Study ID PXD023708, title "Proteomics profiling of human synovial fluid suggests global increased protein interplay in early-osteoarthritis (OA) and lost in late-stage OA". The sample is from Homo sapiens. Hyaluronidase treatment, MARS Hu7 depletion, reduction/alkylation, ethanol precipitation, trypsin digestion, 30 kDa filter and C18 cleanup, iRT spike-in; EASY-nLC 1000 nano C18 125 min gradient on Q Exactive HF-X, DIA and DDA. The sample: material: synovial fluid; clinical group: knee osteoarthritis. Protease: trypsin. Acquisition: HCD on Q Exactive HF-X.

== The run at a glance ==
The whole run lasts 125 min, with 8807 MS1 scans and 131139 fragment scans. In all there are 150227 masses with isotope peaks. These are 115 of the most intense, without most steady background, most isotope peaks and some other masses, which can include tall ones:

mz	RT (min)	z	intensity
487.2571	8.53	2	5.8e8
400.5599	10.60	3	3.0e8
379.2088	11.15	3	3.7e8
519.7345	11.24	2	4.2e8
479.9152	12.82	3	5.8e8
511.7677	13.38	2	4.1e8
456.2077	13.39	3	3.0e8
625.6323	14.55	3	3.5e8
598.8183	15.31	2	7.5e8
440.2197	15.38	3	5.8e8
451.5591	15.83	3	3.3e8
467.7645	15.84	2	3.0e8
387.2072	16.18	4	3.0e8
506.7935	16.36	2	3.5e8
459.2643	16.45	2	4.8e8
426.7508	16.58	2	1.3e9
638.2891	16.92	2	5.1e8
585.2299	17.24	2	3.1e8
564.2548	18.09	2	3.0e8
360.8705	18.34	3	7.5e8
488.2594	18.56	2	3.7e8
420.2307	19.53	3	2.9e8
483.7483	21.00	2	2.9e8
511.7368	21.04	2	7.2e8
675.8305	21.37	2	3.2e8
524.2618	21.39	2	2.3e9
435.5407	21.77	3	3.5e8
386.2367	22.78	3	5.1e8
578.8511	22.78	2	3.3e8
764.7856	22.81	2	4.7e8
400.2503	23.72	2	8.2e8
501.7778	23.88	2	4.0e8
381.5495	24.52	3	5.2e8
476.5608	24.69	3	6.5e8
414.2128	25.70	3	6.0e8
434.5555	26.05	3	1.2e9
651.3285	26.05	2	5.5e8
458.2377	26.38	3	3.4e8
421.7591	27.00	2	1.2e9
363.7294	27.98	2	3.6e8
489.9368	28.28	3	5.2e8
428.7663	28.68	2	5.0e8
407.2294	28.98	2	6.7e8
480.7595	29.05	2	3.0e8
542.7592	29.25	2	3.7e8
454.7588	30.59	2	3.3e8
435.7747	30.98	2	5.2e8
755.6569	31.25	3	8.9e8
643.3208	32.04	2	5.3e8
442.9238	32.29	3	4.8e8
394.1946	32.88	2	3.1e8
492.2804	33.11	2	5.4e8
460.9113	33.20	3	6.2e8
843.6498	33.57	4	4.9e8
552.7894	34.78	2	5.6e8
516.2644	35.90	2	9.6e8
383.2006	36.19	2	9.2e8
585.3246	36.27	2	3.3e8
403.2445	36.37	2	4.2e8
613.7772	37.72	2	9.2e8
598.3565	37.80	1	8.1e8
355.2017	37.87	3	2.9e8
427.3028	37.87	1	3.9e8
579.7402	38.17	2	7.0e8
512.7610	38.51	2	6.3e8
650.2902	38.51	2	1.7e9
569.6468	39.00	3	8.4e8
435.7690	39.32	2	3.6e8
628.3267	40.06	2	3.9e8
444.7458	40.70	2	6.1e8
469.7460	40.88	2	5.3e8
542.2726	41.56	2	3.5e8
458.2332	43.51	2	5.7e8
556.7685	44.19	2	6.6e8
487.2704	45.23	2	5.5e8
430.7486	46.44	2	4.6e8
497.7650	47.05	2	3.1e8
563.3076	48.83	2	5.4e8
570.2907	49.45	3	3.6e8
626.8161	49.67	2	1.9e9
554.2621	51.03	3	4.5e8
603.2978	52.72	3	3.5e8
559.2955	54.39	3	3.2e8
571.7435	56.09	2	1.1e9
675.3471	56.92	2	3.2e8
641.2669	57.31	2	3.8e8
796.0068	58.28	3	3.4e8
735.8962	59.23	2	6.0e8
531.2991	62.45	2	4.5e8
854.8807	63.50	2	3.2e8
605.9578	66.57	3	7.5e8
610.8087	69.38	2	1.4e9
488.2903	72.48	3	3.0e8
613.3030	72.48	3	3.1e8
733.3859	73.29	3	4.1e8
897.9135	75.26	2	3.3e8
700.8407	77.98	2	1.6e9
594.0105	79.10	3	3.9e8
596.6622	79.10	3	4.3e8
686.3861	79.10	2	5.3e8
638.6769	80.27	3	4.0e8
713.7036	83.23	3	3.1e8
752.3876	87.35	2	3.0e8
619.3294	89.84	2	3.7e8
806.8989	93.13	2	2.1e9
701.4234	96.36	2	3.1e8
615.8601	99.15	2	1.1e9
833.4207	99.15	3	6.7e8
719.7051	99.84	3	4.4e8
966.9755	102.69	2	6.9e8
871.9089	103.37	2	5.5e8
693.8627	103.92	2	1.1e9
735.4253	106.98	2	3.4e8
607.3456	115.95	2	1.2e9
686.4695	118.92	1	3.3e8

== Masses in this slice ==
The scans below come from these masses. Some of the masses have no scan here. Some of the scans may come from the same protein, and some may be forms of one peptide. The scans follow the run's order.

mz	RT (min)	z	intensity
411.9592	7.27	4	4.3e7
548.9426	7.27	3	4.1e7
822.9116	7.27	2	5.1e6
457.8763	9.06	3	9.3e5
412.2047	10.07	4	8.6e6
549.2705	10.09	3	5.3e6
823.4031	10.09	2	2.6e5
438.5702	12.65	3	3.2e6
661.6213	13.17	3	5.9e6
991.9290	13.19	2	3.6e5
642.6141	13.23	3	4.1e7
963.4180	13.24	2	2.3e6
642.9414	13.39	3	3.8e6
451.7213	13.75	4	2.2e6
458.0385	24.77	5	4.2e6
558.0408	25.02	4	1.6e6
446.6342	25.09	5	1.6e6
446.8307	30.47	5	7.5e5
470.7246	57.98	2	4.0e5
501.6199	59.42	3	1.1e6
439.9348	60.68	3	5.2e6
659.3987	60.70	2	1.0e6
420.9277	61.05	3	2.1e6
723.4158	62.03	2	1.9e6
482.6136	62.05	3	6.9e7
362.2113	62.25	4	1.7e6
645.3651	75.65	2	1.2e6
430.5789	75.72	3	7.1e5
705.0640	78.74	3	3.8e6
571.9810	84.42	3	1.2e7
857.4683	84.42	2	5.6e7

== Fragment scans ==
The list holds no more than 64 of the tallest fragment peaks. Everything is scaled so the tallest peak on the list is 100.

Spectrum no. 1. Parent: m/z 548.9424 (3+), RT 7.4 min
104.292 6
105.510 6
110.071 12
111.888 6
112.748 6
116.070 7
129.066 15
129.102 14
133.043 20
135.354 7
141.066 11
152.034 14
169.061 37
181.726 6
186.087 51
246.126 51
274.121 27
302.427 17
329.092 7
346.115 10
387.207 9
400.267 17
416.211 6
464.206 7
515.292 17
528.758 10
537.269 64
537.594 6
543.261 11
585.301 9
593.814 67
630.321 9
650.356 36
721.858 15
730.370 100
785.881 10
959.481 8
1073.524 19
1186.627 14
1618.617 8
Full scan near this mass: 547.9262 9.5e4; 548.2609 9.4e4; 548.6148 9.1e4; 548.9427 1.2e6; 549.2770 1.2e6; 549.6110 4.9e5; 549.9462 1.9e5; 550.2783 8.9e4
Possible identities:
  GQC(cam)IINSNKDDRPK 99%
Source protein: Afamin (AFM, P43652)
Fragment annotation:
104.292 6 unassigned
105.510 6 unassigned
110.071 12 unassigned
111.888 6 unassigned
112.748 6 unassigned
116.070 7 unassigned
129.066 15 unassigned
129.102 14 y1-H2O
133.043 20 Imm-C(cam)
135.354 7 unassigned
141.066 11 unassigned
152.034 14 unassigned
169.061 37 b2-NH3
181.726 6 unassigned
186.087 51 b2
246.126 51 internal C(cam)I-CO
274.121 27 internal C(cam)I
302.427 17 unassigned
329.092 7 b3-NH3
346.115 10 b3
387.207 9 internal C(cam)II
400.267 17 y3
416.211 6 unassigned
464.206 7 unassigned
515.292 17 y4
528.758 10 y9-NH3(2+)
537.269 64 y9(2+)
537.594 6 unassigned
543.261 11 parent-NH3(3+)
585.301 9 y10-NH3(2+)
593.814 67 y10(2+)
630.321 9 y5
650.356 36 y11(2+)
721.858 15 y12-NH3(2+)
730.370 100 y12(2+)
785.881 10 y13-NH3(2+)
959.481 8 y8
1073.524 19 y9
1186.627 14 y10
1618.617 8 unassigned

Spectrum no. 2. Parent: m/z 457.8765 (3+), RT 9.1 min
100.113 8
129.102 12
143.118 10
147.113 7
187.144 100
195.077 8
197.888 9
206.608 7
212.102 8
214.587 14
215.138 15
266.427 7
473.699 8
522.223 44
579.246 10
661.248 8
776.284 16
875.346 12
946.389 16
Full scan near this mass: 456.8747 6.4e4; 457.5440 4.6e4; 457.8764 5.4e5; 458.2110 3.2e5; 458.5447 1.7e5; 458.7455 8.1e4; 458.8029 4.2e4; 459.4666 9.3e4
Possible identities:
  TINPAVDH(cam)C(cam)C(cam)K 75%
  something else 25%
Source protein: Afamin (AFM, P43652), if the peptide is right
Fragment annotation:
100.113 8 unassigned
129.102 12 y1-H2O
143.118 10 unassigned
147.113 7 y1
187.144 100 a2
195.077 8 unassigned
197.888 9 unassigned
206.608 7 unassigned
212.102 8 internal NP
214.587 14 unassigned
215.138 15 b2
266.427 7 unassigned
473.699 8 y7(2+)
522.223 44 y8(2+)
579.246 10 y9(2+)
661.248 8 y4
776.284 16 y5
875.346 12 y6
946.389 16 y7

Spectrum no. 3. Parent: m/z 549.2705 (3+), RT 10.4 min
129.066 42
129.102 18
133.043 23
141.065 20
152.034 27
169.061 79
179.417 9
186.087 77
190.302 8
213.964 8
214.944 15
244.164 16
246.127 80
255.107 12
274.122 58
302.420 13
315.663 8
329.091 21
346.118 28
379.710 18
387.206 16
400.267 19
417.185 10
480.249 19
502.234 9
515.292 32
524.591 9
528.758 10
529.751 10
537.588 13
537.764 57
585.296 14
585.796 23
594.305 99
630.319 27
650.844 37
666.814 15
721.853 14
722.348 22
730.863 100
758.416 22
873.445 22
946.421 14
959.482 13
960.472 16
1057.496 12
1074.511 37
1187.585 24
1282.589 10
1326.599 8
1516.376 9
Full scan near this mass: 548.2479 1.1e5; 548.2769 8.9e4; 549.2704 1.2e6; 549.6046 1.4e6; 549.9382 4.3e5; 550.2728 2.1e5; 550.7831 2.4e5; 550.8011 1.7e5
Compared with scan 1, the neutral mass is about 0.98 Da heavier. The peaks in common include scan 1's b2, b3, y3, y4 and y5. Shifted by that mass, divided by the ion's charge: scan 1's y8 to 960.47, y9 to 1074.51, y9(2+) to 537.76, y10 to 1187.59, y10(2+) to 594.31.
Possible identities:
  GQC(cam)IINSN(deam)KDDRPK 85%
  GQC(cam)IIN(deam)SNKDDRPK 10%
Source protein: Afamin (AFM, P43652)
Fragment annotation, taking the likeliest candidate:
129.066 42 unassigned
129.102 18 y1-H2O
133.043 23 Imm-C(cam)
141.065 20 unassigned
152.034 27 unassigned
169.061 79 b2-NH3
179.417 9 unassigned
186.087 77 b2
190.302 8 unassigned
213.964 8 unassigned
214.944 15 unassigned
244.164 16 y2
246.127 80 internal C(cam)I-CO
255.107 12 unassigned
274.122 58 internal C(cam)I
302.420 13 unassigned
315.663 8 y5(2+)
329.091 21 b3-NH3
346.118 28 b3
379.710 18 y6(2+)
387.206 16 internal C(cam)II
400.267 19 y3
417.185 10 unassigned
480.249 19 unassigned
502.234 9 unassigned
515.292 32 y4
524.591 9 unassigned
528.758 10 y9-H2O(2+)
529.751 10 unassigned
537.588 13 unassigned
537.764 57 y9(2+)
585.296 14 y10-H2O(2+)
585.796 23 y10-NH3(2+)
594.305 99 y10(2+)
630.319 27 y5
650.844 37 y11(2+)
666.814 15 unassigned
721.853 14 y12-H2O(2+)
722.348 22 y12-NH3(2+)
730.863 100 y12(2+)
758.416 22 y6
873.445 22 y7
946.421 14 unassigned
959.482 13 unassigned
960.472 16 y8
1057.496 12 y9-NH3
1074.511 37 y9
1187.585 24 y10
1282.589 10 unassigned
1326.599 8 unassigned
1516.376 9 unassigned

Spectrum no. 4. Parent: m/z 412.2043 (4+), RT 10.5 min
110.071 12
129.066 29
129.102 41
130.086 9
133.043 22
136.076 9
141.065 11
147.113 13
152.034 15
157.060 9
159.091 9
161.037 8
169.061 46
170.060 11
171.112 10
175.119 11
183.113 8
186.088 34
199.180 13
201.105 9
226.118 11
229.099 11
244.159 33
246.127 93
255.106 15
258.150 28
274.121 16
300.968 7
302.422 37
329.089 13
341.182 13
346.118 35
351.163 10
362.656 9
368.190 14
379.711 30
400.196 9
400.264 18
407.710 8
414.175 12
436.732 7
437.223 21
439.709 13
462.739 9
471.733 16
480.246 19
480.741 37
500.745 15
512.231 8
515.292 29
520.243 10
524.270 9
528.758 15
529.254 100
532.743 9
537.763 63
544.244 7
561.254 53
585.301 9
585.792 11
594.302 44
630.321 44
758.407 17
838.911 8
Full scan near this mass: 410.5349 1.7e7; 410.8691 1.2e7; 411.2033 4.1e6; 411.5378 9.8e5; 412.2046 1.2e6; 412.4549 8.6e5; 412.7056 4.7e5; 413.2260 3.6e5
The same neutral mass as scan 3, at another charge and at about the same time. The peaks in common include scan 3's b3, y3, y4, y5, y6, y6(2+), y9(2+) and y10(2+).
Possible identities:
  GQC(cam)IINSN(deam)KDDRPK 65%
  GQC(cam)IIN(deam)SNKDDRPK 30%
Source protein: Afamin (AFM, P43652)
Fragment annotation, taking the likeliest candidate:
110.071 12 unassigned
129.066 29 unassigned
129.102 41 y1-H2O
130.086 9 y1-NH3
133.043 22 Imm-C(cam)
136.076 9 unassigned
141.065 11 unassigned
147.113 13 y1
152.034 15 unassigned
157.060 9 unassigned
159.091 9 unassigned
161.037 8 unassigned
169.061 46 b2-NH3
170.060 11 unassigned
171.112 10 unassigned
175.119 11 unassigned
183.113 8 unassigned
186.088 34 b2
199.180 13 unassigned
201.105 9 unassigned
226.118 11 unassigned
229.099 11 unassigned
244.159 33 unassigned
246.127 93 internal C(cam)I-CO
255.106 15 unassigned
258.150 28 y4(2+)
274.121 16 internal C(cam)I
300.968 7 unassigned
302.422 37 unassigned
329.089 13 b3-NH3
341.182 13 unassigned
346.118 35 b3
351.163 10 unassigned
362.656 9 unassigned
368.190 14 unassigned
379.711 30 y6(2+)
400.196 9 unassigned
400.264 18 y3
407.710 8 unassigned
414.175 12 unassigned
436.732 7 unassigned
437.223 21 y7(2+)
439.709 13 unassigned
462.739 9 unassigned
471.733 16 y8-H2O(2+)
480.246 19 unassigned
480.741 37 y8(2+)
500.745 15 unassigned
512.231 8 unassigned
515.292 29 y4
520.243 10 unassigned
524.270 9 unassigned
528.758 15 y9-H2O(2+)
529.254 100 y9-NH3(2+)
532.743 9 unassigned
537.763 63 y9(2+)
544.244 7 unassigned
561.254 53 unassigned
585.301 9 y10-H2O(2+)
585.792 11 y10-NH3(2+)
594.302 44 y10(2+)
630.321 44 y5
758.407 17 y6
838.911 8 unassigned

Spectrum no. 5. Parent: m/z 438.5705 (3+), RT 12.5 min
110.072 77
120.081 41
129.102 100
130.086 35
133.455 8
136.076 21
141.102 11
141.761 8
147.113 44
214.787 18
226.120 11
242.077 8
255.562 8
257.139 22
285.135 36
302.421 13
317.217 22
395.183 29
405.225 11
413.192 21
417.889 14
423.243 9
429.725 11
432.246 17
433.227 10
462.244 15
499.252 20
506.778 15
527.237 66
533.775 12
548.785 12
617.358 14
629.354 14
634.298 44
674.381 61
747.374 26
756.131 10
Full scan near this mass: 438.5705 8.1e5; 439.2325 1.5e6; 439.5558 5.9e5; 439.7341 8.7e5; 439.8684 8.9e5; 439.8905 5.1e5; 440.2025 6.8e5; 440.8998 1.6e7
Possible identities:
  HFQNLGK(cam)DGLK 75%
  something else 25%
Source protein: Afamin (AFM, P43652), if the peptide is right
Fragment annotation:
110.072 77 Imm-H
120.081 41 Imm-F
129.102 100 y1-H2O
130.086 35 y1-NH3
133.455 8 unassigned
136.076 21 unassigned
141.102 11 unassigned
141.761 8 unassigned
147.113 44 y1
214.787 18 unassigned
226.120 11 unassigned
242.077 8 unassigned
255.562 8 unassigned
257.139 22 a2
285.135 36 b2
302.421 13 unassigned
317.217 22 y3
395.183 29 b3-H2O
405.225 11 unassigned
413.192 21 b3
417.889 14 unassigned
423.243 9 unassigned
429.725 11 unassigned
432.246 17 y4
433.227 10 b7-NH3(2+)
462.244 15 unassigned
499.252 20 b8(2+)
506.778 15 y9-NH3(2+)
527.237 66 b4
533.775 12 unassigned
548.785 12 unassigned
617.358 14 y5
629.354 14 unassigned
634.298 44 unassigned
674.381 61 y6
747.374 26 unassigned
756.131 10 unassigned

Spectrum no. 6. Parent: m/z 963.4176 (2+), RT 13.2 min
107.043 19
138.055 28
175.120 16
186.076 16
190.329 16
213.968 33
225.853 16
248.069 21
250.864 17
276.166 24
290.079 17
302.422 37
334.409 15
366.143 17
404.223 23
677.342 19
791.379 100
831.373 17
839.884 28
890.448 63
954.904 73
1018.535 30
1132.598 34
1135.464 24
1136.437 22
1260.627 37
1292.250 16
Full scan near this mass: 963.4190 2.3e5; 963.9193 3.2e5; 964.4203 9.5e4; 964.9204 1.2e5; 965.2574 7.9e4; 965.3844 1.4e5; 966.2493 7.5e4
Possible identities:
  SC(cam)C(cam)EEQNKVNC(cam)LQTR 99%
Source protein: Afamin (AFM, P43652)
Fragment annotation:
107.043 19 unassigned
138.055 28 unassigned
175.120 16 y1
186.076 16 unassigned
190.329 16 unassigned
213.968 33 unassigned
225.853 16 unassigned
248.069 21 b2
250.864 17 unassigned
276.166 24 y2
290.079 17 internal C(cam)E
302.422 37 unassigned
334.409 15 unassigned
366.143 17 unassigned
404.223 23 y3
677.342 19 y5
791.379 100 y6
831.373 17 y13-NH3(2+)
839.884 28 y13(2+)
890.448 63 y7
954.904 73 parent-NH3(2+)
1018.535 30 y8
1132.598 34 y9
1135.464 24 b9
1136.437 22 unassigned
1260.627 37 y10
1292.250 16 unassigned

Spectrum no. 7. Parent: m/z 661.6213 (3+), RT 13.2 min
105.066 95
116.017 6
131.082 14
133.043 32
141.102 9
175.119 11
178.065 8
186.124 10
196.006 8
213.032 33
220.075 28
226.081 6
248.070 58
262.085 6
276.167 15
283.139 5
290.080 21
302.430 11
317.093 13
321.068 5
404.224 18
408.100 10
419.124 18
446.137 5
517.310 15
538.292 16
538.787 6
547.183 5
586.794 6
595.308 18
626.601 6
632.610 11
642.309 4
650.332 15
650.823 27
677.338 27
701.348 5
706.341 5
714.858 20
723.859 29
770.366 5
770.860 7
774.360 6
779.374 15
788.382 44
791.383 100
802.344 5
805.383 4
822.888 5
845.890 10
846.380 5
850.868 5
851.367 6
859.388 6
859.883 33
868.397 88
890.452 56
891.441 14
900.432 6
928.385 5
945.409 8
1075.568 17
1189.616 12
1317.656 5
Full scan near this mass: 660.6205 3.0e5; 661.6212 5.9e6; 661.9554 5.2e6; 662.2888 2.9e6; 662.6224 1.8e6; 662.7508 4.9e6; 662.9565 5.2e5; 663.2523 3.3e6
Against scan 6, this peptide measures about 57.02 Da heavier. Shared peaks include scan 6's b2, y1, y2, y3, y5, y6 and y7. Moved by the same mass, divided by the ion's charge: that scan's y8 to 1075.57, y9 to 1189.62, y13(2+) to 868.40.
Possible identities:
  SC(cam)C(cam)EEQNK(cam)VNC(cam)LQTR 90%
Source protein: Afamin (AFM, P43652)
Fragment annotation:
105.066 95 unassigned
116.017 6 unassigned
131.082 14 unassigned
133.043 32 Imm-C(cam)
141.102 9 unassigned
175.119 11 y1
178.065 8 unassigned
186.124 10 unassigned
196.006 8 unassigned
213.032 33 unassigned
220.075 28 a2
226.081 6 unassigned
248.070 58 b2
262.085 6 internal C(cam)E-CO
276.167 15 y2
283.139 5 unassigned
290.080 21 internal C(cam)E
302.430 11 unassigned
317.093 13 unassigned
321.068 5 internal C(cam)C(cam)
404.224 18 y3
408.100 10 b3
419.124 18 internal C(cam)EE
446.137 5 unassigned
517.310 15 y4
538.292 16 y8(2+)
538.787 6 unassigned
547.183 5 internal C(cam)EEQ
586.794 6 y9-NH3(2+)
595.308 18 y9(2+)
626.601 6 unassigned
632.610 11 y14(3+)
642.309 4 unassigned
650.332 15 y10-H2O(2+)
650.823 27 y10-NH3(2+)
677.338 27 y5
701.348 5 unassigned
706.341 5 unassigned
714.858 20 y11-H2O(2+)
723.859 29 y11(2+)
770.366 5 unassigned
770.860 7 unassigned
774.360 6 y6-NH3
779.374 15 y12-H2O(2+)
788.382 44 y12(2+)
791.383 100 y6
802.344 5 unassigned
805.383 4 unassigned
822.888 5 unassigned
845.890 10 unassigned
846.380 5 unassigned
850.868 5 unassigned
851.367 6 unassigned
859.388 6 y13-H2O(2+)
859.883 33 y13-NH3(2+)
868.397 88 y13(2+)
890.452 56 y7
891.441 14 unassigned
900.432 6 unassigned
928.385 5 unassigned
945.409 8 unassigned
1075.568 17 y8
1189.616 12 y9
1317.656 5 unassigned

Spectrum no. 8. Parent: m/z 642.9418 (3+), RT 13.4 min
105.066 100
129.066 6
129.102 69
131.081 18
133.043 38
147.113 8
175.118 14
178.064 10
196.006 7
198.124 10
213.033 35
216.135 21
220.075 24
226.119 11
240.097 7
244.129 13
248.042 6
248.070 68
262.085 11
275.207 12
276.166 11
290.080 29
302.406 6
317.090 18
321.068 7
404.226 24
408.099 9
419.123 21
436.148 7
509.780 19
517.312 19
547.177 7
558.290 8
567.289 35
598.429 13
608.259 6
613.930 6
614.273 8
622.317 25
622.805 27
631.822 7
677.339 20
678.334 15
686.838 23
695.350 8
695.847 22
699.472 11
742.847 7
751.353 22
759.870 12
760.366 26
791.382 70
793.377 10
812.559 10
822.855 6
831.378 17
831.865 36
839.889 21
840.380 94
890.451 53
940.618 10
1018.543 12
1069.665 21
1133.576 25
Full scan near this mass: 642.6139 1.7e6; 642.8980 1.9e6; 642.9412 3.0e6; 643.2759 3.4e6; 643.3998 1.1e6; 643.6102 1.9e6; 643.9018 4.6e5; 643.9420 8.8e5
Against scan 6, the neutral mass is about 0.98 Da heavier. Shared peaks include scan 6's b2, y1, y2, y3, y5, y6, y7 and y8. Shifted by that mass, divided by the ion's charge: that scan's y9 to 1133.58, y13(2+) to 840.38.
Possible identities:
  SC(cam)C(cam)EEQN(deam)KVNC(cam)LQTR 99%
Source protein: Afamin (AFM, P43652)
Fragment annotation:
105.066 100 unassigned
129.066 6 unassigned
129.102 69 unassigned
131.081 18 unassigned
133.043 38 Imm-C(cam)
147.113 8 unassigned
175.118 14 y1
178.064 10 unassigned
196.006 7 unassigned
198.124 10 unassigned
213.033 35 unassigned
216.135 21 internal N(deam)K-CO
220.075 24 a2
226.119 11 unassigned
240.097 7 unassigned
244.129 13 internal N(deam)K
248.042 6 unassigned
248.070 68 b2
262.085 11 internal C(cam)E-CO
275.207 12 unassigned
276.166 11 y2
290.080 29 internal C(cam)E
302.406 6 unassigned
317.090 18 unassigned
321.068 7 internal C(cam)C(cam)
404.226 24 y3
408.099 9 b3
419.123 21 internal C(cam)EE
436.148 7 unassigned
509.780 19 y8(2+)
517.312 19 y4
547.177 7 unassigned
558.290 8 y9-H2O(2+)
567.289 35 y9(2+)
598.429 13 unassigned
608.259 6 unassigned
613.930 6 y14(3+)
614.273 8 unassigned
622.317 25 y10-H2O(2+)
622.805 27 y10-NH3(2+)
631.822 7 unassigned
677.339 20 y5
678.334 15 unassigned
686.838 23 y11-H2O(2+)
695.350 8 unassigned
695.847 22 y11(2+)
699.472 11 unassigned
742.847 7 unassigned
751.353 22 y12-H2O(2+)
759.870 12 unassigned
760.366 26 y12(2+)
791.382 70 y6
793.377 10 unassigned
812.559 10 unassigned
822.855 6 unassigned
831.378 17 y13-H2O(2+)
831.865 36 y13-NH3(2+)
839.889 21 unassigned
840.380 94 y13(2+)
890.451 53 y7
940.618 10 unassigned
1018.543 12 y8
1069.665 21 unassigned
1133.576 25 y9

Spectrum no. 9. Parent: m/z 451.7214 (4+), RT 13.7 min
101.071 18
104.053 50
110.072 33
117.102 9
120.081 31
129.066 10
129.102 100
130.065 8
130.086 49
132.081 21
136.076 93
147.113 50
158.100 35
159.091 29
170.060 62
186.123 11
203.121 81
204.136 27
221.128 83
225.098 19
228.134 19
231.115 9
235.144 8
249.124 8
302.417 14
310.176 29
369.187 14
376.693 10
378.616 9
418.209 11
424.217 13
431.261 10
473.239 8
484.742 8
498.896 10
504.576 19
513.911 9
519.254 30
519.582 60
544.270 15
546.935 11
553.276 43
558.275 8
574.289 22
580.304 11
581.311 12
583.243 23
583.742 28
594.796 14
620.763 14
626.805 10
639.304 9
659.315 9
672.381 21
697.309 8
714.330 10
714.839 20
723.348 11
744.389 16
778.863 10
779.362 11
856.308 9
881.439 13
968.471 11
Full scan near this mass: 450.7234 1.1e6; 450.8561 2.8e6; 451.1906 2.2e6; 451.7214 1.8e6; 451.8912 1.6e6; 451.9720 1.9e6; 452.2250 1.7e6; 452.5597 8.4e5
Possible identities:
  MVQQEC(cam)K(cam)HFQNLGK 40%
  MVQQEC(cam)KH(cam)FQNLGK 30%
  something else 30%
Source protein: Afamin (AFM, P43652), if the peptide is right
Fragment annotation, taking the likeliest candidate:
101.071 18 Imm-Q
104.053 50 Imm-M
110.072 33 Imm-H
117.102 9 unassigned
120.081 31 Imm-F
129.066 10 unassigned
129.102 100 y1-H2O
130.065 8 unassigned
130.086 49 y1-NH3
132.081 21 unassigned
136.076 93 unassigned
147.113 50 y1
158.100 35 unassigned
159.091 29 unassigned
170.060 62 unassigned
186.123 11 y2-H2O
203.121 81 a2
204.136 27 y2
221.128 83 unassigned
225.098 19 unassigned
228.134 19 unassigned
231.115 9 b2
235.144 8 unassigned
249.124 8 unassigned
302.417 14 unassigned
310.176 29 unassigned
369.187 14 unassigned
376.693 10 unassigned
378.616 9 unassigned
418.209 11 unassigned
424.217 13 unassigned
431.261 10 y4
473.239 8 unassigned
484.742 8 unassigned
498.896 10 unassigned
504.576 19 unassigned
513.911 9 unassigned
519.254 30 unassigned
519.582 60 unassigned
544.270 15 unassigned
546.935 11 unassigned
553.276 43 unassigned
558.275 8 y13(3+)
574.289 22 unassigned
580.304 11 unassigned
581.311 12 unassigned
583.243 23 unassigned
583.742 28 unassigned
594.796 14 y9(2+)
620.763 14 unassigned
626.805 10 unassigned
639.304 9 unassigned
659.315 9 y10(2+)
672.381 21 unassigned
697.309 8 unassigned
714.330 10 unassigned
714.839 20 y11-NH3(2+)
723.348 11 y11(2+)
744.389 16 unassigned
778.863 10 y12-NH3(2+)
779.362 11 y12-NH3(2+) 13C
856.308 9 unassigned
881.439 13 unassigned
968.471 11 unassigned

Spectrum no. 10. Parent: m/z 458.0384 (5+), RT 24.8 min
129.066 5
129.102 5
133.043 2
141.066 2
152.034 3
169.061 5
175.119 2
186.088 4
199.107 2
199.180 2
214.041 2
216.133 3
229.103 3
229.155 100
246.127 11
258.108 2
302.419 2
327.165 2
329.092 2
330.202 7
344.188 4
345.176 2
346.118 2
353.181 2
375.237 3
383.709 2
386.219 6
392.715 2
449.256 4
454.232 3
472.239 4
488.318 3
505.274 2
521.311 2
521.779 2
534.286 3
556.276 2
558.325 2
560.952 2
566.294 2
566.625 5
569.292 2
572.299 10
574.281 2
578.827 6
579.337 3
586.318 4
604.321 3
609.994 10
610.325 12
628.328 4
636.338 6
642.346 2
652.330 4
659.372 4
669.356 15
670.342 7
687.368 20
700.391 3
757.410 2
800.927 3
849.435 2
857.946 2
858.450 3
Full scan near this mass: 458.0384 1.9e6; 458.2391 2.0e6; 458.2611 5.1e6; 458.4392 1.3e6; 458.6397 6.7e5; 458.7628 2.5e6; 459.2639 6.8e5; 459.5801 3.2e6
Compared with scan 1, the neutral mass is about 641.35 Da heavier. The peaks in common include that scan's b2 and b3. Shifted by that mass, divided by the ion's charge: scan 1's y9(2+) to 857.95 (y14(2+) here).
Possible identities:
  GQC(cam)IINSNKDDRPK(cam)DLSLR 65%
  something else 35%
Source protein: Afamin (AFM, P43652), if the peptide is right
Fragment annotation:
129.066 5 unassigned
129.102 5 unassigned
133.043 2 Imm-C(cam)
141.066 2 unassigned
152.034 3 unassigned
169.061 5 b2-NH3
175.119 2 y1
186.088 4 b2
199.107 2 unassigned
199.180 2 unassigned
214.041 2 unassigned
216.133 3 unassigned
229.103 3 unassigned
229.155 100 unassigned
246.127 11 unassigned
258.108 2 unassigned
302.419 2 unassigned
327.165 2 unassigned
329.092 2 b3-NH3
330.202 7 unassigned
344.188 4 unassigned
345.176 2 unassigned
346.118 2 b3
353.181 2 unassigned
375.237 3 y3
383.709 2 unassigned
386.219 6 y9(3+)
392.715 2 unassigned
449.256 4 unassigned
454.232 3 unassigned
472.239 4 unassigned
488.318 3 y4
505.274 2 y12(3+)
521.311 2 y8(2+)
521.779 2 unassigned
534.286 3 y13(3+)
556.276 2 unassigned
558.325 2 unassigned
560.952 2 unassigned
566.294 2 unassigned
566.625 5 unassigned
569.292 2 unassigned
572.299 10 y14(3+)
574.281 2 unassigned
578.827 6 y9(2+)
579.337 3 unassigned
586.318 4 y5-NH3
604.321 3 unassigned
609.994 10 y15(3+)
610.325 12 y15(3+) 13C
628.328 4 unassigned
636.338 6 y10(2+)
642.346 2 unassigned
652.330 4 unassigned
659.372 4 unassigned
669.356 15 unassigned
670.342 7 unassigned
687.368 20 unassigned
700.391 3 y11(2+)
757.410 2 y12(2+)
800.927 3 y13(2+)
849.435 2 y14-NH3(2+)
857.946 2 y14(2+)
858.450 3 y14(2+) 13C

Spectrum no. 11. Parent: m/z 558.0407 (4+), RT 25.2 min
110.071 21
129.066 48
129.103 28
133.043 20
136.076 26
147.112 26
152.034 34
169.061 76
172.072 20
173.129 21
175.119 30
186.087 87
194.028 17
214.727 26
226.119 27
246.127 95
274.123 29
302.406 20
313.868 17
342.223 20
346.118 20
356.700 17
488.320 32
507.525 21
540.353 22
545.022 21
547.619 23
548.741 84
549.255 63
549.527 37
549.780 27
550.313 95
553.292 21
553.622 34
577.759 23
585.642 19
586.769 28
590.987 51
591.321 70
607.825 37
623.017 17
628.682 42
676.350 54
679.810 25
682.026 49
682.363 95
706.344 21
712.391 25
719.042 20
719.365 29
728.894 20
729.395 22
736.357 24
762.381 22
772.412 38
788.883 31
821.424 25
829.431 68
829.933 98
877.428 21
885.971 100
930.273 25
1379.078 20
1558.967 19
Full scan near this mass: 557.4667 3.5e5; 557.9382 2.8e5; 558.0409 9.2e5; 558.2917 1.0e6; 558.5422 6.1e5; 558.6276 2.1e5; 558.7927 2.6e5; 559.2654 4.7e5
Relative to scan 1, the neutral mass is about 584.33 Da heavier. Shared peaks include scan 1's b2 and b3. Shifted by that mass, divided by the ion's charge: scan 1's y9(2+) to 829.43 (y14(2+) here), y10(2+) to 885.97 (y15(2+) here).
Possible identities:
  GQC(cam)IINSNKDDRPKDLSLR 99%
Source protein: Afamin (AFM, P43652)
Fragment annotation:
110.071 21 unassigned
129.066 48 unassigned
129.103 28 unassigned
133.043 20 Imm-C(cam)
136.076 26 unassigned
147.112 26 unassigned
152.034 34 unassigned
169.061 76 b2-NH3
172.072 20 unassigned
173.129 21 unassigned
175.119 30 y1
186.087 87 b2
194.028 17 unassigned
214.727 26 unassigned
226.119 27 unassigned
246.127 95 unassigned
274.123 29 unassigned
302.406 20 unassigned
313.868 17 unassigned
342.223 20 unassigned
346.118 20 b3
356.700 17 unassigned
488.320 32 y4
507.525 21 unassigned
540.353 22 unassigned
545.022 21 unassigned
547.619 23 unassigned
548.741 84 unassigned
549.255 63 unassigned
549.527 37 unassigned
549.780 27 unassigned
550.313 95 y9(2+)
553.292 21 y14(3+)
553.622 34 y14(3+) 13C
577.759 23 unassigned
585.642 19 unassigned
586.769 28 unassigned
590.987 51 y15(3+)
591.321 70 y15(3+) 13C
607.825 37 y10(2+)
623.017 17 unassigned
628.682 42 y16(3+)
676.350 54 unassigned
679.810 25 unassigned
682.026 49 y17(3+)
682.363 95 y17(3+) 13C
706.344 21 unassigned
712.391 25 unassigned
719.042 20 unassigned
719.365 29 unassigned
728.894 20 y12(2+)
729.395 22 y12(2+) 13C
736.357 24 unassigned
762.381 22 unassigned
772.412 38 y13(2+)
788.883 31 unassigned
821.424 25 unassigned
829.431 68 y14(2+)
829.933 98 y14(2+) 13C
877.428 21 unassigned
885.971 100 y15(2+)
930.273 25 unassigned
1379.078 20 unassigned
1558.967 19 unassigned

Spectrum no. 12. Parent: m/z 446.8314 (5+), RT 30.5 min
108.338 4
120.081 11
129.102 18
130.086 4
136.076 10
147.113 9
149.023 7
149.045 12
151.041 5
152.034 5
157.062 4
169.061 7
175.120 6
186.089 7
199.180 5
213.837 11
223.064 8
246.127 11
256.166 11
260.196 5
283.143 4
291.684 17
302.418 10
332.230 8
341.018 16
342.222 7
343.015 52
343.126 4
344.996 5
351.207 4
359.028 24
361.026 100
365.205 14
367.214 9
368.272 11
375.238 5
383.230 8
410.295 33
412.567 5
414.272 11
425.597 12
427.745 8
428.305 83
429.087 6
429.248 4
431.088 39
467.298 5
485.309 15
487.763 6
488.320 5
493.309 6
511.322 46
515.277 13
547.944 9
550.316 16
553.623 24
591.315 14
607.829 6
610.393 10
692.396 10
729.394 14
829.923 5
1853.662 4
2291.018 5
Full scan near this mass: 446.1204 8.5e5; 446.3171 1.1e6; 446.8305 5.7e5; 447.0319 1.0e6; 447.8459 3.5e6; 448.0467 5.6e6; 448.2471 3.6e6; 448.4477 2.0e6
Relative to scan 11, this peptide measures about 0.99 Da heavier. Recurring here: scan 11's b2, y1, y4, y9(2+) and y10(2+). Shifted by that mass, divided by the ion's charge: scan 11's y12(2+) to 729.39, y14(2+) to 829.92, y14(3+) to 553.62, y15(3+) to 591.32.
Possible identities:
  GQC(cam)IINSN(deam)KDDRPKDLSLR 85%
  something else 15%
Source protein: Afamin (AFM, P43652)
Fragment annotation:
108.338 4 unassigned
120.081 11 unassigned
129.102 18 unassigned
130.086 4 unassigned
136.076 10 unassigned
147.113 9 unassigned
149.023 7 unassigned
149.045 12 unassigned
151.041 5 unassigned
152.034 5 unassigned
157.062 4 unassigned
169.061 7 b2-NH3
175.120 6 y1
186.089 7 b2
199.180 5 unassigned
213.837 11 unassigned
223.064 8 unassigned
246.127 11 unassigned
256.166 11 unassigned
260.196 5 unassigned
283.143 4 unassigned
291.684 17 unassigned
302.418 10 unassigned
332.230 8 unassigned
341.018 16 unassigned
342.222 7 unassigned
343.015 52 unassigned
343.126 4 unassigned
344.996 5 unassigned
351.207 4 unassigned
359.028 24 unassigned
361.026 100 unassigned
365.205 14 unassigned
367.214 9 y9(3+)
368.272 11 unassigned
375.238 5 y3
383.230 8 unassigned
410.295 33 unassigned
412.567 5 unassigned
414.272 11 unassigned
425.597 12 unassigned
427.745 8 unassigned
428.305 83 unassigned
429.087 6 unassigned
429.248 4 unassigned
431.088 39 unassigned
467.298 5 unassigned
485.309 15 unassigned
487.763 6 unassigned
488.320 5 y4
493.309 6 unassigned
511.322 46 unassigned
515.277 13 unassigned
547.944 9 unassigned
550.316 16 y9(2+)
553.623 24 y14(3+)
591.315 14 y15(3+)
607.829 6 y10(2+)
610.393 10 unassigned
692.396 10 unassigned
729.394 14 y12(2+)
829.923 5 y14(2+)
1853.662 4 unassigned
2291.018 5 unassigned

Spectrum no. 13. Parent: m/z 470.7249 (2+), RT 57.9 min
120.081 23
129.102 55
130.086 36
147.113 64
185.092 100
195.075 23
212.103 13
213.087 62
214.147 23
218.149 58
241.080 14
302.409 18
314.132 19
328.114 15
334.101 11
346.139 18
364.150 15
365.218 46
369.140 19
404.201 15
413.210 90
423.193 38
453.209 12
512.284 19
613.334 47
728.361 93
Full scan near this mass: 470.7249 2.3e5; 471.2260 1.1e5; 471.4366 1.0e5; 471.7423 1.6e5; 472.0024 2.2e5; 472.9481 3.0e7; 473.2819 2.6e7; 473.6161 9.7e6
Possible identities:
  DPDTFFAK 99%
Source protein: Afamin (AFM, P43652)
Fragment annotation:
120.081 23 Imm-F
129.102 55 y1-H2O
130.086 36 y1-NH3
147.113 64 y1
185.092 100 a2
195.075 23 b2-H2O
212.103 13 unassigned
213.087 62 b2
214.147 23 unassigned
218.149 58 y2
241.080 14 unassigned
302.409 18 unassigned
314.132 19 internal PDT
328.114 15 b3
334.101 11 unassigned
346.139 18 internal DTF-H2O
364.150 15 internal DTF
365.218 46 y3
369.140 19 unassigned
404.201 15 y7-H2O(2+)
413.210 90 y7(2+)
423.193 38 unassigned
453.209 12 unassigned
512.284 19 y4
613.334 47 y5
728.361 93 y6

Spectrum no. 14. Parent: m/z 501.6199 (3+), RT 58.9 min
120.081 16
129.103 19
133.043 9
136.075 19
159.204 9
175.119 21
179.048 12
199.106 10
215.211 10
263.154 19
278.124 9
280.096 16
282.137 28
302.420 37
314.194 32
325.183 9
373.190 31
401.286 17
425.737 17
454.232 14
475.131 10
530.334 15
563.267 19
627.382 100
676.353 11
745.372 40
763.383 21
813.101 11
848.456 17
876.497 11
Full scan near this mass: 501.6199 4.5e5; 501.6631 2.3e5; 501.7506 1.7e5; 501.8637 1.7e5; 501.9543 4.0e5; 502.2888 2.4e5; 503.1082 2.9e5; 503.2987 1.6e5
Possible identities:
  RH(cam)PDLSIPELLR 45%
  (cam)-RHPDLSIPELLR 20%
  RHPD(cam)LSIPELLR 5%
  something else 30%
Source protein: Afamin (AFM, P43652), if the peptide is right
Fragment annotation, taking the likeliest candidate:
120.081 16 unassigned
129.103 19 unassigned
133.043 9 unassigned
136.075 19 unassigned
159.204 9 unassigned
175.119 21 y1
179.048 12 unassigned
199.106 10 unassigned
215.211 10 unassigned
263.154 19 unassigned
278.124 9 unassigned
280.096 16 unassigned
282.137 28 b4(2+)
302.420 37 unassigned
314.194 32 y5(2+)
325.183 9 unassigned
373.190 31 b6-H2O(2+)
401.286 17 y3
425.737 17 unassigned
454.232 14 unassigned
475.131 10 unassigned
530.334 15 y4
563.267 19 b4
627.382 100 y5
676.353 11 b5
745.372 40 b6-H2O
763.383 21 b6
813.101 11 unassigned
848.456 17 unassigned
876.497 11 unassigned

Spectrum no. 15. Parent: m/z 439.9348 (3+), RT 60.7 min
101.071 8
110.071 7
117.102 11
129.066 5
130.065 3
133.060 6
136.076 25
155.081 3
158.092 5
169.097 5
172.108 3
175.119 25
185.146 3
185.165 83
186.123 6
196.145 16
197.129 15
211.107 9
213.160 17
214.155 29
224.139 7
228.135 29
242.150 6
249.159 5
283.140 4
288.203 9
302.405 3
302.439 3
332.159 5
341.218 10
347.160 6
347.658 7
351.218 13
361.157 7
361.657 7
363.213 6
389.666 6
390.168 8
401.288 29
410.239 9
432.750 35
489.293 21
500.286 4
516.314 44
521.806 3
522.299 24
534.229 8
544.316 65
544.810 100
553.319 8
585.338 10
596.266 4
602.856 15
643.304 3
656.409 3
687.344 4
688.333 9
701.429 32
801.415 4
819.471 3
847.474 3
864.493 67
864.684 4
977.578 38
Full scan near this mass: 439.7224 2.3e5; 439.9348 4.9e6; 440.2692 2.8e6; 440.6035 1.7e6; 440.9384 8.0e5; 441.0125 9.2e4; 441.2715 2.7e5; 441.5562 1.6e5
Possible identities:
  IVQIYK(cam)DLLR 90%
Source protein: Afamin (AFM, P43652)
Fragment annotation:
101.071 8 Imm-Q
110.071 7 unassigned
117.102 11 unassigned
129.066 5 unassigned
130.065 3 unassigned
133.060 6 unassigned
136.076 25 Imm-Y
155.081 3 unassigned
158.092 5 y1-NH3
169.097 5 unassigned
172.108 3 unassigned
175.119 25 y1
185.146 3 unassigned
185.165 83 a2
186.123 6 unassigned
196.145 16 unassigned
197.129 15 unassigned
211.107 9 unassigned
213.160 17 b2
214.155 29 internal QI-CO
224.139 7 unassigned
228.135 29 internal VQ
242.150 6 internal QI
249.159 5 unassigned
283.140 4 unassigned
288.203 9 y2
302.405 3 unassigned
302.439 3 unassigned
332.159 5 unassigned
341.218 10 b3
347.160 6 unassigned
347.658 7 unassigned
351.218 13 y5(2+)
361.157 7 unassigned
361.657 7 unassigned
363.213 6 unassigned
389.666 6 unassigned
390.168 8 unassigned
401.288 29 y3
410.239 9 unassigned
432.750 35 y6(2+)
489.293 21 y7(2+)
500.286 4 unassigned
516.314 44 y4
521.806 3 unassigned
522.299 24 unassigned
534.229 8 unassigned
544.316 65 y8-H2O(2+)
544.810 100 y8-NH3(2+)
553.319 8 y8(2+)
585.338 10 unassigned
596.266 4 unassigned
602.856 15 y9(2+)
643.304 3 unassigned
656.409 3 unassigned
687.344 4 unassigned
688.333 9 unassigned
701.429 32 y5
801.415 4 unassigned
819.471 3 unassigned
847.474 3 y6-NH3
864.493 67 y6
864.684 4 unassigned
977.578 38 y7

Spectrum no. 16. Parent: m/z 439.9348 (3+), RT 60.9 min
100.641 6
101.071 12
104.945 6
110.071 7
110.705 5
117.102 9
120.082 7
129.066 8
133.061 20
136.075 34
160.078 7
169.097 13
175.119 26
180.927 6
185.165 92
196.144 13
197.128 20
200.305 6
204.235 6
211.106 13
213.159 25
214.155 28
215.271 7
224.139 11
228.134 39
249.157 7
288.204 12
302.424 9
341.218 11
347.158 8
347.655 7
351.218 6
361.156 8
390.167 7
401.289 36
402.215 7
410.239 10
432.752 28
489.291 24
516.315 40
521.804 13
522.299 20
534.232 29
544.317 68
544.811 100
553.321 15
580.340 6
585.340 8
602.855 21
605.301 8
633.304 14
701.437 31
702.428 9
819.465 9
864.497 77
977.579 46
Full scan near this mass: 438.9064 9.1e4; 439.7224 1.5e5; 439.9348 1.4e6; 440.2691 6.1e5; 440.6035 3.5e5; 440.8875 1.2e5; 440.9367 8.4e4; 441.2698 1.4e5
The same precursor as scan 15 and at about the same time. Shared peaks include scan 15's y5, y5(2+), y6, y6(2+), y7, y7(2+), y8(2+) and y9(2+).
Possible identities:
  IVQIYK(cam)DLLR 90%
Source protein: Afamin (AFM, P43652)
Fragment annotation:
100.641 6 unassigned
101.071 12 Imm-Q
104.945 6 unassigned
110.071 7 unassigned
110.705 5 unassigned
117.102 9 unassigned
120.082 7 unassigned
129.066 8 unassigned
133.061 20 unassigned
136.075 34 Imm-Y
160.078 7 unassigned
169.097 13 unassigned
175.119 26 y1
180.927 6 unassigned
185.165 92 a2
196.144 13 unassigned
197.128 20 unassigned
200.305 6 unassigned
204.235 6 unassigned
211.106 13 unassigned
213.159 25 b2
214.155 28 unassigned
215.271 7 unassigned
224.139 11 unassigned
228.134 39 internal VQ
249.157 7 unassigned
288.204 12 y2
302.424 9 unassigned
341.218 11 b3
347.158 8 unassigned
347.655 7 unassigned
351.218 6 y5(2+)
361.156 8 unassigned
390.167 7 unassigned
401.289 36 y3
402.215 7 unassigned
410.239 10 unassigned
432.752 28 y6(2+)
489.291 24 y7(2+)
516.315 40 y4
521.804 13 unassigned
522.299 20 unassigned
534.232 29 unassigned
544.317 68 y8-H2O(2+)
544.811 100 y8-NH3(2+)
553.321 15 y8(2+)
580.340 6 unassigned
585.340 8 unassigned
602.855 21 y9(2+)
605.301 8 unassigned
633.304 14 unassigned
701.437 31 y5
702.428 9 unassigned
819.465 9 unassigned
864.497 77 y6
977.579 46 y7

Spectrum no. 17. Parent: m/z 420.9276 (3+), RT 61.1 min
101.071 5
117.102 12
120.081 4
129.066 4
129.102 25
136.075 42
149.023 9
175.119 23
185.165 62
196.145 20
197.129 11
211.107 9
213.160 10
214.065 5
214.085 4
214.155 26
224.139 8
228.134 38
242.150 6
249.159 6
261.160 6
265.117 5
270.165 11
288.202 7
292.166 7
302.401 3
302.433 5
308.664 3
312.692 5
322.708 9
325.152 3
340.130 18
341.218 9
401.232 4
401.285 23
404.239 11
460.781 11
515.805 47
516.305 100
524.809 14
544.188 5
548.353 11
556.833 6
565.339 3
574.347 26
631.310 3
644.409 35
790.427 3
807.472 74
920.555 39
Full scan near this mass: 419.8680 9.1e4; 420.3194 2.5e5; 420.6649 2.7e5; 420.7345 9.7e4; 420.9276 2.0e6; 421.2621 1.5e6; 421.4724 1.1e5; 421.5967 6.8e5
Against scan 15, the neutral mass is about 57.02 Da lighter. Shared peaks include that scan's b2, b3, y1, y2 and y3. Shifted by that mass, divided by the ion's charge: that scan's y5 to 644.41, y5(2+) to 322.71, y6 to 807.47, y6(2+) to 404.24, y7 to 920.56.
Possible identities:
  IVQIYKDLLR 99%
Source protein: Afamin (AFM, P43652)
Fragment annotation:
101.071 5 Imm-Q
117.102 12 unassigned
120.081 4 unassigned
129.066 4 unassigned
129.102 25 unassigned
136.075 42 Imm-Y
149.023 9 unassigned
175.119 23 y1
185.165 62 a2
196.145 20 unassigned
197.129 11 unassigned
211.107 9 unassigned
213.160 10 b2
214.065 5 unassigned
214.085 4 unassigned
214.155 26 internal QI-CO
224.139 8 unassigned
228.134 38 internal VQ
242.150 6 internal QI
249.159 6 unassigned
261.160 6 unassigned
265.117 5 unassigned
270.165 11 unassigned
288.202 7 y2
292.166 7 internal YK
302.401 3 unassigned
302.433 5 unassigned
308.664 3 unassigned
312.692 5 unassigned
322.708 9 y5(2+)
325.152 3 unassigned
340.130 18 unassigned
341.218 9 b3
401.232 4 unassigned
401.285 23 y3
404.239 11 y6(2+)
460.781 11 y7(2+)
515.805 47 y8-H2O(2+)
516.305 100 unassigned
524.809 14 y8(2+)
544.188 5 unassigned
548.353 11 unassigned
556.833 6 unassigned
565.339 3 y9-H2O(2+)
574.347 26 y9(2+)
631.310 3 unassigned
644.409 35 y5
790.427 3 unassigned
807.472 74 y6
920.555 39 y7

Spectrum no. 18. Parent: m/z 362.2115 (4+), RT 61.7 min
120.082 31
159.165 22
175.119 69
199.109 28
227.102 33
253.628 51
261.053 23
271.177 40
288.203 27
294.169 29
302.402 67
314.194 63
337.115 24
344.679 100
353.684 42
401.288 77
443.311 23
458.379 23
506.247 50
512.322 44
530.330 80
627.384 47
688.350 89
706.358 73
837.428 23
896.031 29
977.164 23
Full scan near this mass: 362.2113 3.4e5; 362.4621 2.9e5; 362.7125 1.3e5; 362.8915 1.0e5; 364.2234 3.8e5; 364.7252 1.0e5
Possible identities:
  RHPDLSIPELLR 99%
Source protein: Afamin (AFM, P43652)
Fragment annotation:
120.082 31 unassigned
159.165 22 unassigned
175.119 69 y1
199.109 28 internal PE-CO
227.102 33 internal PE
253.628 51 b4(2+)
261.053 23 unassigned
271.177 40 y2-NH3
288.203 27 y2
294.169 29 b2
302.402 67 unassigned
314.194 63 y5(2+)
337.115 24 unassigned
344.679 100 b6-H2O(2+)
353.684 42 b6(2+)
401.288 77 y3
443.311 23 unassigned
458.379 23 unassigned
506.247 50 b4
512.322 44 y4-H2O
530.330 80 y4
627.384 47 y5
688.350 89 b6-H2O
706.358 73 b6
837.428 23 unassigned
896.031 29 unassigned
977.164 23 unassigned

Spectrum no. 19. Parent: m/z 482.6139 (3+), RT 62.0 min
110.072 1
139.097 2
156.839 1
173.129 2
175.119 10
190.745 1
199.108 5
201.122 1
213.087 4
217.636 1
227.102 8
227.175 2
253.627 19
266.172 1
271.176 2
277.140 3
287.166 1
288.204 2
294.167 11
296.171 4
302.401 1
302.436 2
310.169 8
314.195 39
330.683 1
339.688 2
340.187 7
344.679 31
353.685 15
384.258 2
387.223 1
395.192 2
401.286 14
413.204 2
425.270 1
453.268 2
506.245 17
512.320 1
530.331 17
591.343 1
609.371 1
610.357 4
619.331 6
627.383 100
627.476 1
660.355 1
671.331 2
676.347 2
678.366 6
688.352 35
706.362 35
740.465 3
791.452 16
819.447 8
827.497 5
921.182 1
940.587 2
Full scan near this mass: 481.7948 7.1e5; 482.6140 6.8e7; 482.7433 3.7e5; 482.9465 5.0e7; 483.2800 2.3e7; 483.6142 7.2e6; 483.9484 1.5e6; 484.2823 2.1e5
Same neutral mass as scan 18, at another charge and at about the same time. Shared peaks include scan 18's b6, b6(2+), y1, y2, y3, y4, y5 and y5(2+).
Possible identities:
  RHPDLSIPELLR 99%
Source protein: Afamin (AFM, P43652)
Fragment annotation:
110.072 1 Imm-H
139.097 2 unassigned
156.839 1 unassigned
173.129 2 internal LS-CO
175.119 10 y1
190.745 1 unassigned
199.108 5 internal PE-CO
201.122 1 internal LS
213.087 4 internal PD
217.636 1 unassigned
227.102 8 internal PE
227.175 2 internal LL
253.627 19 b4(2+)
266.172 1 a2
271.176 2 y2-NH3
277.140 3 b2-NH3
287.166 1 unassigned
288.204 2 y2
294.167 11 b2
296.171 4 unassigned
302.401 1 unassigned
302.436 2 unassigned
310.169 8 b5(2+)
314.195 39 y5(2+)
330.683 1 unassigned
339.688 2 unassigned
340.187 7 internal IPE
344.679 31 b6-H2O(2+)
353.685 15 b6(2+)
384.258 2 y3-NH3
387.223 1 unassigned
395.192 2 unassigned
401.286 14 y3
413.204 2 internal PDLS
425.270 1 unassigned
453.268 2 internal IPEL
506.245 17 b4
512.320 1 y4-H2O
530.331 17 y4
591.343 1 unassigned
609.371 1 y5-H2O
610.357 4 y5-NH3
619.331 6 b5
627.383 100 y5
627.476 1 unassigned
660.355 1 unassigned
671.331 2 unassigned
676.347 2 unassigned
678.366 6 a6
688.352 35 b6-H2O
706.362 35 b6
740.465 3 y6
791.452 16 a7
819.447 8 b7
827.497 5 y7
921.182 1 unassigned
940.587 2 y8

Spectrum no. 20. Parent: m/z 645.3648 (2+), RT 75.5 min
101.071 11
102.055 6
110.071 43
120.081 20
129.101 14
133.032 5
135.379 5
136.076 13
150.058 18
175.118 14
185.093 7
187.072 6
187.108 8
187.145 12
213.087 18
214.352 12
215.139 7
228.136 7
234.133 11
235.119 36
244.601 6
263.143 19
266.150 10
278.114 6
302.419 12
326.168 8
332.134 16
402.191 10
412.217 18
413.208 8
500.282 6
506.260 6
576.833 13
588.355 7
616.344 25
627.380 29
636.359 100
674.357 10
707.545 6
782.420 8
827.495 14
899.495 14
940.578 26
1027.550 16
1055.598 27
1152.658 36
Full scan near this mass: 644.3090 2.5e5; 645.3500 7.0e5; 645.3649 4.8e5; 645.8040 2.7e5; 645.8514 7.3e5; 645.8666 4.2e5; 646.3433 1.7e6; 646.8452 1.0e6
Compared with scan 19, the neutral mass is about 156.10 Da lighter. Shared peaks include scan 19's y1, y5, y7 and y8.
Possible identities:
  HPDLSIPELLR 99%
Source protein: Afamin (AFM, P43652)
Fragment annotation:
101.071 11 unassigned
102.055 6 Imm-E
110.071 43 Imm-H
120.081 20 unassigned
129.101 14 unassigned
133.032 5 unassigned
135.379 5 unassigned
136.076 13 unassigned
150.058 18 unassigned
175.118 14 y1
185.093 7 internal PD-CO
187.072 6 unassigned
187.108 8 unassigned
187.145 12 unassigned
213.087 18 internal PD
214.352 12 unassigned
215.139 7 unassigned
228.136 7 unassigned
234.133 11 unassigned
235.119 36 b2
244.601 6 unassigned
263.143 19 unassigned
266.150 10 unassigned
278.114 6 unassigned
302.419 12 unassigned
326.168 8 internal PDL
332.134 16 b3-H2O
402.191 10 unassigned
412.217 18 unassigned
413.208 8 unassigned
500.282 6 unassigned
506.260 6 unassigned
576.833 13 y10(2+)
588.355 7 unassigned
616.344 25 unassigned
627.380 29 y5
636.359 100 parent-H2O(2+)
674.357 10 unassigned
707.545 6 unassigned
782.420 8 unassigned
827.495 14 y7
899.495 14 unassigned
940.578 26 y8
1027.550 16 unassigned
1055.598 27 y9
1152.658 36 y10

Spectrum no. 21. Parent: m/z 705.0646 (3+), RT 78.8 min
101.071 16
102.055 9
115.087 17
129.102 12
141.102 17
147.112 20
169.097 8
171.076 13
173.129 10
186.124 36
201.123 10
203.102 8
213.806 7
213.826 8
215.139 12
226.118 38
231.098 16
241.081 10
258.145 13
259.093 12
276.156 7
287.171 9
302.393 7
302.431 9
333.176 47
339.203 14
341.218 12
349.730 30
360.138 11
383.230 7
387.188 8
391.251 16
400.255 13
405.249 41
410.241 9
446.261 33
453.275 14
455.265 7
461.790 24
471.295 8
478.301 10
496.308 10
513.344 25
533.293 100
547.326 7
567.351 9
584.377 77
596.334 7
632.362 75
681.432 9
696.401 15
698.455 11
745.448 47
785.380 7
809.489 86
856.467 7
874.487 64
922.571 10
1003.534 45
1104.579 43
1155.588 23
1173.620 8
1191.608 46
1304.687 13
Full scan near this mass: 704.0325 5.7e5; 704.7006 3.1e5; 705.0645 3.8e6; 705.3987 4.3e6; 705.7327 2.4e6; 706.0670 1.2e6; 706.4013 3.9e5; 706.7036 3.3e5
Possible identities:
  LTK(cam)IAPQLSTEELVSLGEK 85%
  something else 15%
Source protein: Afamin (AFM, P43652)
Fragment annotation:
101.071 16 Imm-Q
102.055 9 Imm-E
115.087 17 unassigned
129.102 12 y1-H2O
141.102 17 internal AP-CO
147.112 20 y1
169.097 8 internal AP
171.076 13 unassigned
173.129 10 internal LS-CO
186.124 36 unassigned
201.123 10 internal LS
203.102 8 internal TE-CO
213.806 7 unassigned
213.826 8 unassigned
215.139 12 b2
226.118 38 internal PQ
231.098 16 internal TE
241.081 10 internal EE-H2O
258.145 13 y2-H2O
259.093 12 internal EE
276.156 7 y2
287.171 9 internal TK(cam)
302.393 7 unassigned
302.431 9 unassigned
333.176 47 y3
339.203 14 internal PQL
341.218 12 b6(2+)
349.730 30 unassigned
360.138 11 internal TEE
383.230 7 b3-NH3
387.188 8 internal SLGE
391.251 16 unassigned
400.255 13 b3
405.249 41 b7(2+)
410.241 9 internal IAPQ
446.261 33 y4
453.275 14 b8-NH3(2+)
455.265 7 unassigned
461.790 24 b8(2+)
471.295 8 internal TK(cam)IA
478.301 10 unassigned
496.308 10 b4-NH3
513.344 25 b4
533.293 100 y5
547.326 7 unassigned
567.351 9 b5-NH3
584.377 77 b5
596.334 7 unassigned
632.362 75 y6
681.432 9 b6
696.401 15 unassigned
698.455 11 unassigned
745.448 47 y7
785.380 7 unassigned
809.489 86 b7
856.467 7 unassigned
874.487 64 y8
922.571 10 b8
1003.534 45 y9
1104.579 43 y10
1155.588 23 unassigned
1173.620 8 unassigned
1191.608 46 y11
1304.687 13 y12

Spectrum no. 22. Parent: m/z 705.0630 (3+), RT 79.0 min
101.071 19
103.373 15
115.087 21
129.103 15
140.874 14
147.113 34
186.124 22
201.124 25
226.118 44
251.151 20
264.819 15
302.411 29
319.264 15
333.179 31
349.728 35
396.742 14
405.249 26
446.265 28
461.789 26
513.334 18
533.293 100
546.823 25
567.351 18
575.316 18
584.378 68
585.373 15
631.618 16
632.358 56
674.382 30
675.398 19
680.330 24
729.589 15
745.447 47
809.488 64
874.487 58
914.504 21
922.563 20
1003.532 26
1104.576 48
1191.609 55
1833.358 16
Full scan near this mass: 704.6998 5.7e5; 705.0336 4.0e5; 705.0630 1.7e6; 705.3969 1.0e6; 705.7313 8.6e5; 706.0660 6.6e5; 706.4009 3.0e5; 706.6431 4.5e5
Same precursor as scan 21 and at about the same time. Recurring here: scan 21's y4, y5, y6, y7, y8, y9, y10 and y11.
Possible identities:
  LTK(cam)IAPQLSTEELVSLGEK 65%
  (cam)-LTKIAPQLSTEELVSLGEK 10%
  something else 25%
Source protein: Afamin (AFM, P43652), if the peptide is right
Fragment annotation, taking the likeliest candidate:
101.071 19 Imm-Q
103.373 15 unassigned
115.087 21 unassigned
129.103 15 y1-H2O
140.874 14 unassigned
147.113 34 y1
186.124 22 unassigned
201.124 25 internal LS
226.118 44 internal PQ
251.151 20 unassigned
264.819 15 unassigned
302.411 29 unassigned
319.264 15 unassigned
333.179 31 y3
349.728 35 unassigned
396.742 14 unassigned
405.249 26 b7(2+)
446.265 28 y4
461.789 26 b8(2+)
513.334 18 b4
533.293 100 y5
546.823 25 b10-H2O(2+)
567.351 18 b5-NH3
575.316 18 unassigned
584.378 68 b5
585.373 15 unassigned
631.618 16 unassigned
632.358 56 y6
674.382 30 unassigned
675.398 19 unassigned
680.330 24 unassigned
729.589 15 unassigned
745.447 47 y7
809.488 64 b7
874.487 58 y8
914.504 21 unassigned
922.563 20 b8
1003.532 26 y9
1104.576 48 y10
1191.609 55 y11
1833.358 16 unassigned

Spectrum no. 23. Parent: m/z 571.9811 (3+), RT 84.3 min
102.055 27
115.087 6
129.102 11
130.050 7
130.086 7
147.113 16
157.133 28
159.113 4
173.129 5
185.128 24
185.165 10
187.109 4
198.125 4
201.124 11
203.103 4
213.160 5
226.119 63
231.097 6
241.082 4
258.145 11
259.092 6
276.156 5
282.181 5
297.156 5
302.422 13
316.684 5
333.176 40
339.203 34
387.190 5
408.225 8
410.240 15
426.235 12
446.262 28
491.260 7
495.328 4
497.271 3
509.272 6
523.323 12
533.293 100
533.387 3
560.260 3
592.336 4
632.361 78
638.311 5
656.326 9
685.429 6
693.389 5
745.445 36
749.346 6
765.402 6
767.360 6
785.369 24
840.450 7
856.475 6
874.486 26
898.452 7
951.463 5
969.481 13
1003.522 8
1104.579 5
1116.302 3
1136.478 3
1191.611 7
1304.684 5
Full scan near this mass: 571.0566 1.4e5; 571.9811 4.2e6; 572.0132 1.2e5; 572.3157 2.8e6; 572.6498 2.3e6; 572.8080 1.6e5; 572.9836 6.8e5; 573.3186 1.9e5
Relative to scan 21, the neutral mass is about 399.25 Da lighter. Recurring here: scan 21's y5, y6, y7, y8, y9, y10, y11 and y12. Shifted by that mass: scan 21's b5 to 185.13 (b2 here), b6 to 282.18 (b3 here), b7 to 410.24 (b4 here), b8 to 523.32 (b5 here).
Possible identities:
  IAPQLSTEELVSLGEK 99%
Source protein: Afamin (AFM, P43652)
Fragment annotation:
102.055 27 Imm-E
115.087 6 unassigned
129.102 11 y1-H2O
130.050 7 unassigned
130.086 7 y1-NH3
147.113 16 y1
157.133 28 a2
159.113 4 internal VS-CO
173.129 5 internal LS-CO
185.128 24 b2
185.165 10 internal LV-CO
187.109 4 internal VS
198.125 4 internal PQ-CO
201.124 11 internal LS
203.103 4 internal TE-CO
213.160 5 internal LV
226.119 63 internal PQ
231.097 6 internal TE
241.082 4 internal EE-H2O
258.145 11 y2-H2O
259.092 6 internal EE
276.156 5 y2
282.181 5 b3
297.156 5 internal APQ
302.422 13 unassigned
316.684 5 y6(2+)
333.176 40 y3
339.203 34 internal PQL
387.190 5 internal SLGE
408.225 8 unassigned
410.240 15 b4
426.235 12 internal PQLS
446.262 28 y4
491.260 7 unassigned
495.328 4 a5
497.271 3 unassigned
509.272 6 unassigned
523.323 12 b5
533.293 100 y5
533.387 3 unassigned
560.260 3 unassigned
592.336 4 unassigned
632.361 78 y6
638.311 5 unassigned
656.326 9 internal PQLSTE
685.429 6 unassigned
693.389 5 b7-H2O
745.445 36 y7
749.346 6 unassigned
765.402 6 y14(2+)
767.360 6 unassigned
785.369 24 unassigned
840.450 7 b8
856.475 6 y8-H2O
874.486 26 y8
898.452 7 unassigned
951.463 5 unassigned
969.481 13 b9
1003.522 8 y9
1104.579 5 y10
1116.302 3 unassigned
1136.478 3 unassigned
1191.611 7 y11
1304.684 5 y12

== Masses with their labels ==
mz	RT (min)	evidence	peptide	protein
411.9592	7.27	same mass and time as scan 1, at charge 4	GQC(cam)IINSNKDDRPK	AFM
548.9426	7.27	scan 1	GQC(cam)IINSNKDDRPK	AFM
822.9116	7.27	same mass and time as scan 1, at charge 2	GQC(cam)IINSNKDDRPK	AFM
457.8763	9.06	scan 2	TINPAVDH(cam)C(cam)C(cam)K (uncertain)	AFM, if the peptide is right
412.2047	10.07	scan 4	GQC(cam)IINSN(deam)KDDRPK (site uncertain)	AFM
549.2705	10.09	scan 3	GQC(cam)IINSN(deam)KDDRPK (site uncertain)	AFM
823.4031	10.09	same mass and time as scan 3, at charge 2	GQC(cam)IINSN(deam)KDDRPK (site uncertain)	AFM
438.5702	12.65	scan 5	HFQNLGK(cam)DGLK (uncertain)	AFM, if the peptide is right
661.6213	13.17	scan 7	SC(cam)C(cam)EEQNK(cam)VNC(cam)LQTR	AFM
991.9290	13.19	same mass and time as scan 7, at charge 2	SC(cam)C(cam)EEQNK(cam)VNC(cam)LQTR	AFM
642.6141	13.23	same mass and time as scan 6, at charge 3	SC(cam)C(cam)EEQNKVNC(cam)LQTR	AFM
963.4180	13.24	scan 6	SC(cam)C(cam)EEQNKVNC(cam)LQTR	AFM
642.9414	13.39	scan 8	SC(cam)C(cam)EEQN(deam)KVNC(cam)LQTR	AFM
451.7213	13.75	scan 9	MVQQEC(cam)K(cam)HFQNLGK (only a guess)	AFM, if the peptide is right
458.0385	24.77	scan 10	GQC(cam)IINSNKDDRPK(cam)DLSLR (uncertain)	AFM, if the peptide is right
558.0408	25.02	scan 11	GQC(cam)IINSNKDDRPKDLSLR	AFM
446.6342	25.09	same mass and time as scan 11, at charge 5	GQC(cam)IINSNKDDRPKDLSLR	AFM
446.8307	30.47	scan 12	GQC(cam)IINSN(deam)KDDRPKDLSLR	AFM
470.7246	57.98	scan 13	DPDTFFAK	AFM
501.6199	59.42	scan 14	RH(cam)PDLSIPELLR (only a guess)	AFM, if the peptide is right
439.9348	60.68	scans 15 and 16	IVQIYK(cam)DLLR	AFM
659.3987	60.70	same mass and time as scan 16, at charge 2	IVQIYK(cam)DLLR	AFM
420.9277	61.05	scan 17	IVQIYKDLLR	AFM
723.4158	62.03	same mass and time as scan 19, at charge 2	RHPDLSIPELLR	AFM
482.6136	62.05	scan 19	RHPDLSIPELLR	AFM
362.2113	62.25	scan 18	RHPDLSIPELLR	AFM
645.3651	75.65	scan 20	HPDLSIPELLR	AFM
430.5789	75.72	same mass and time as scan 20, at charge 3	HPDLSIPELLR	AFM
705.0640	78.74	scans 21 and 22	LTK(cam)IAPQLSTEELVSLGEK	AFM
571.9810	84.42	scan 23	IAPQLSTEELVSLGEK	AFM
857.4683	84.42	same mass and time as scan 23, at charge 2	IAPQLSTEELVSLGEK	AFM

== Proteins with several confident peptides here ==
- Scans 1, 3, 4, 6, 7, 8, 11, 12, 13, 15, 16, 17, 18, 19, 20, 21 and 23: 9 peptides of Afamin (AFM, P43652). These scans cover residues 191-205, 311-329, 346-353, 361-382 and 435-453 of its 599 residues. Scans 2, 5, 9, 10, 14 and 22 may belong here too.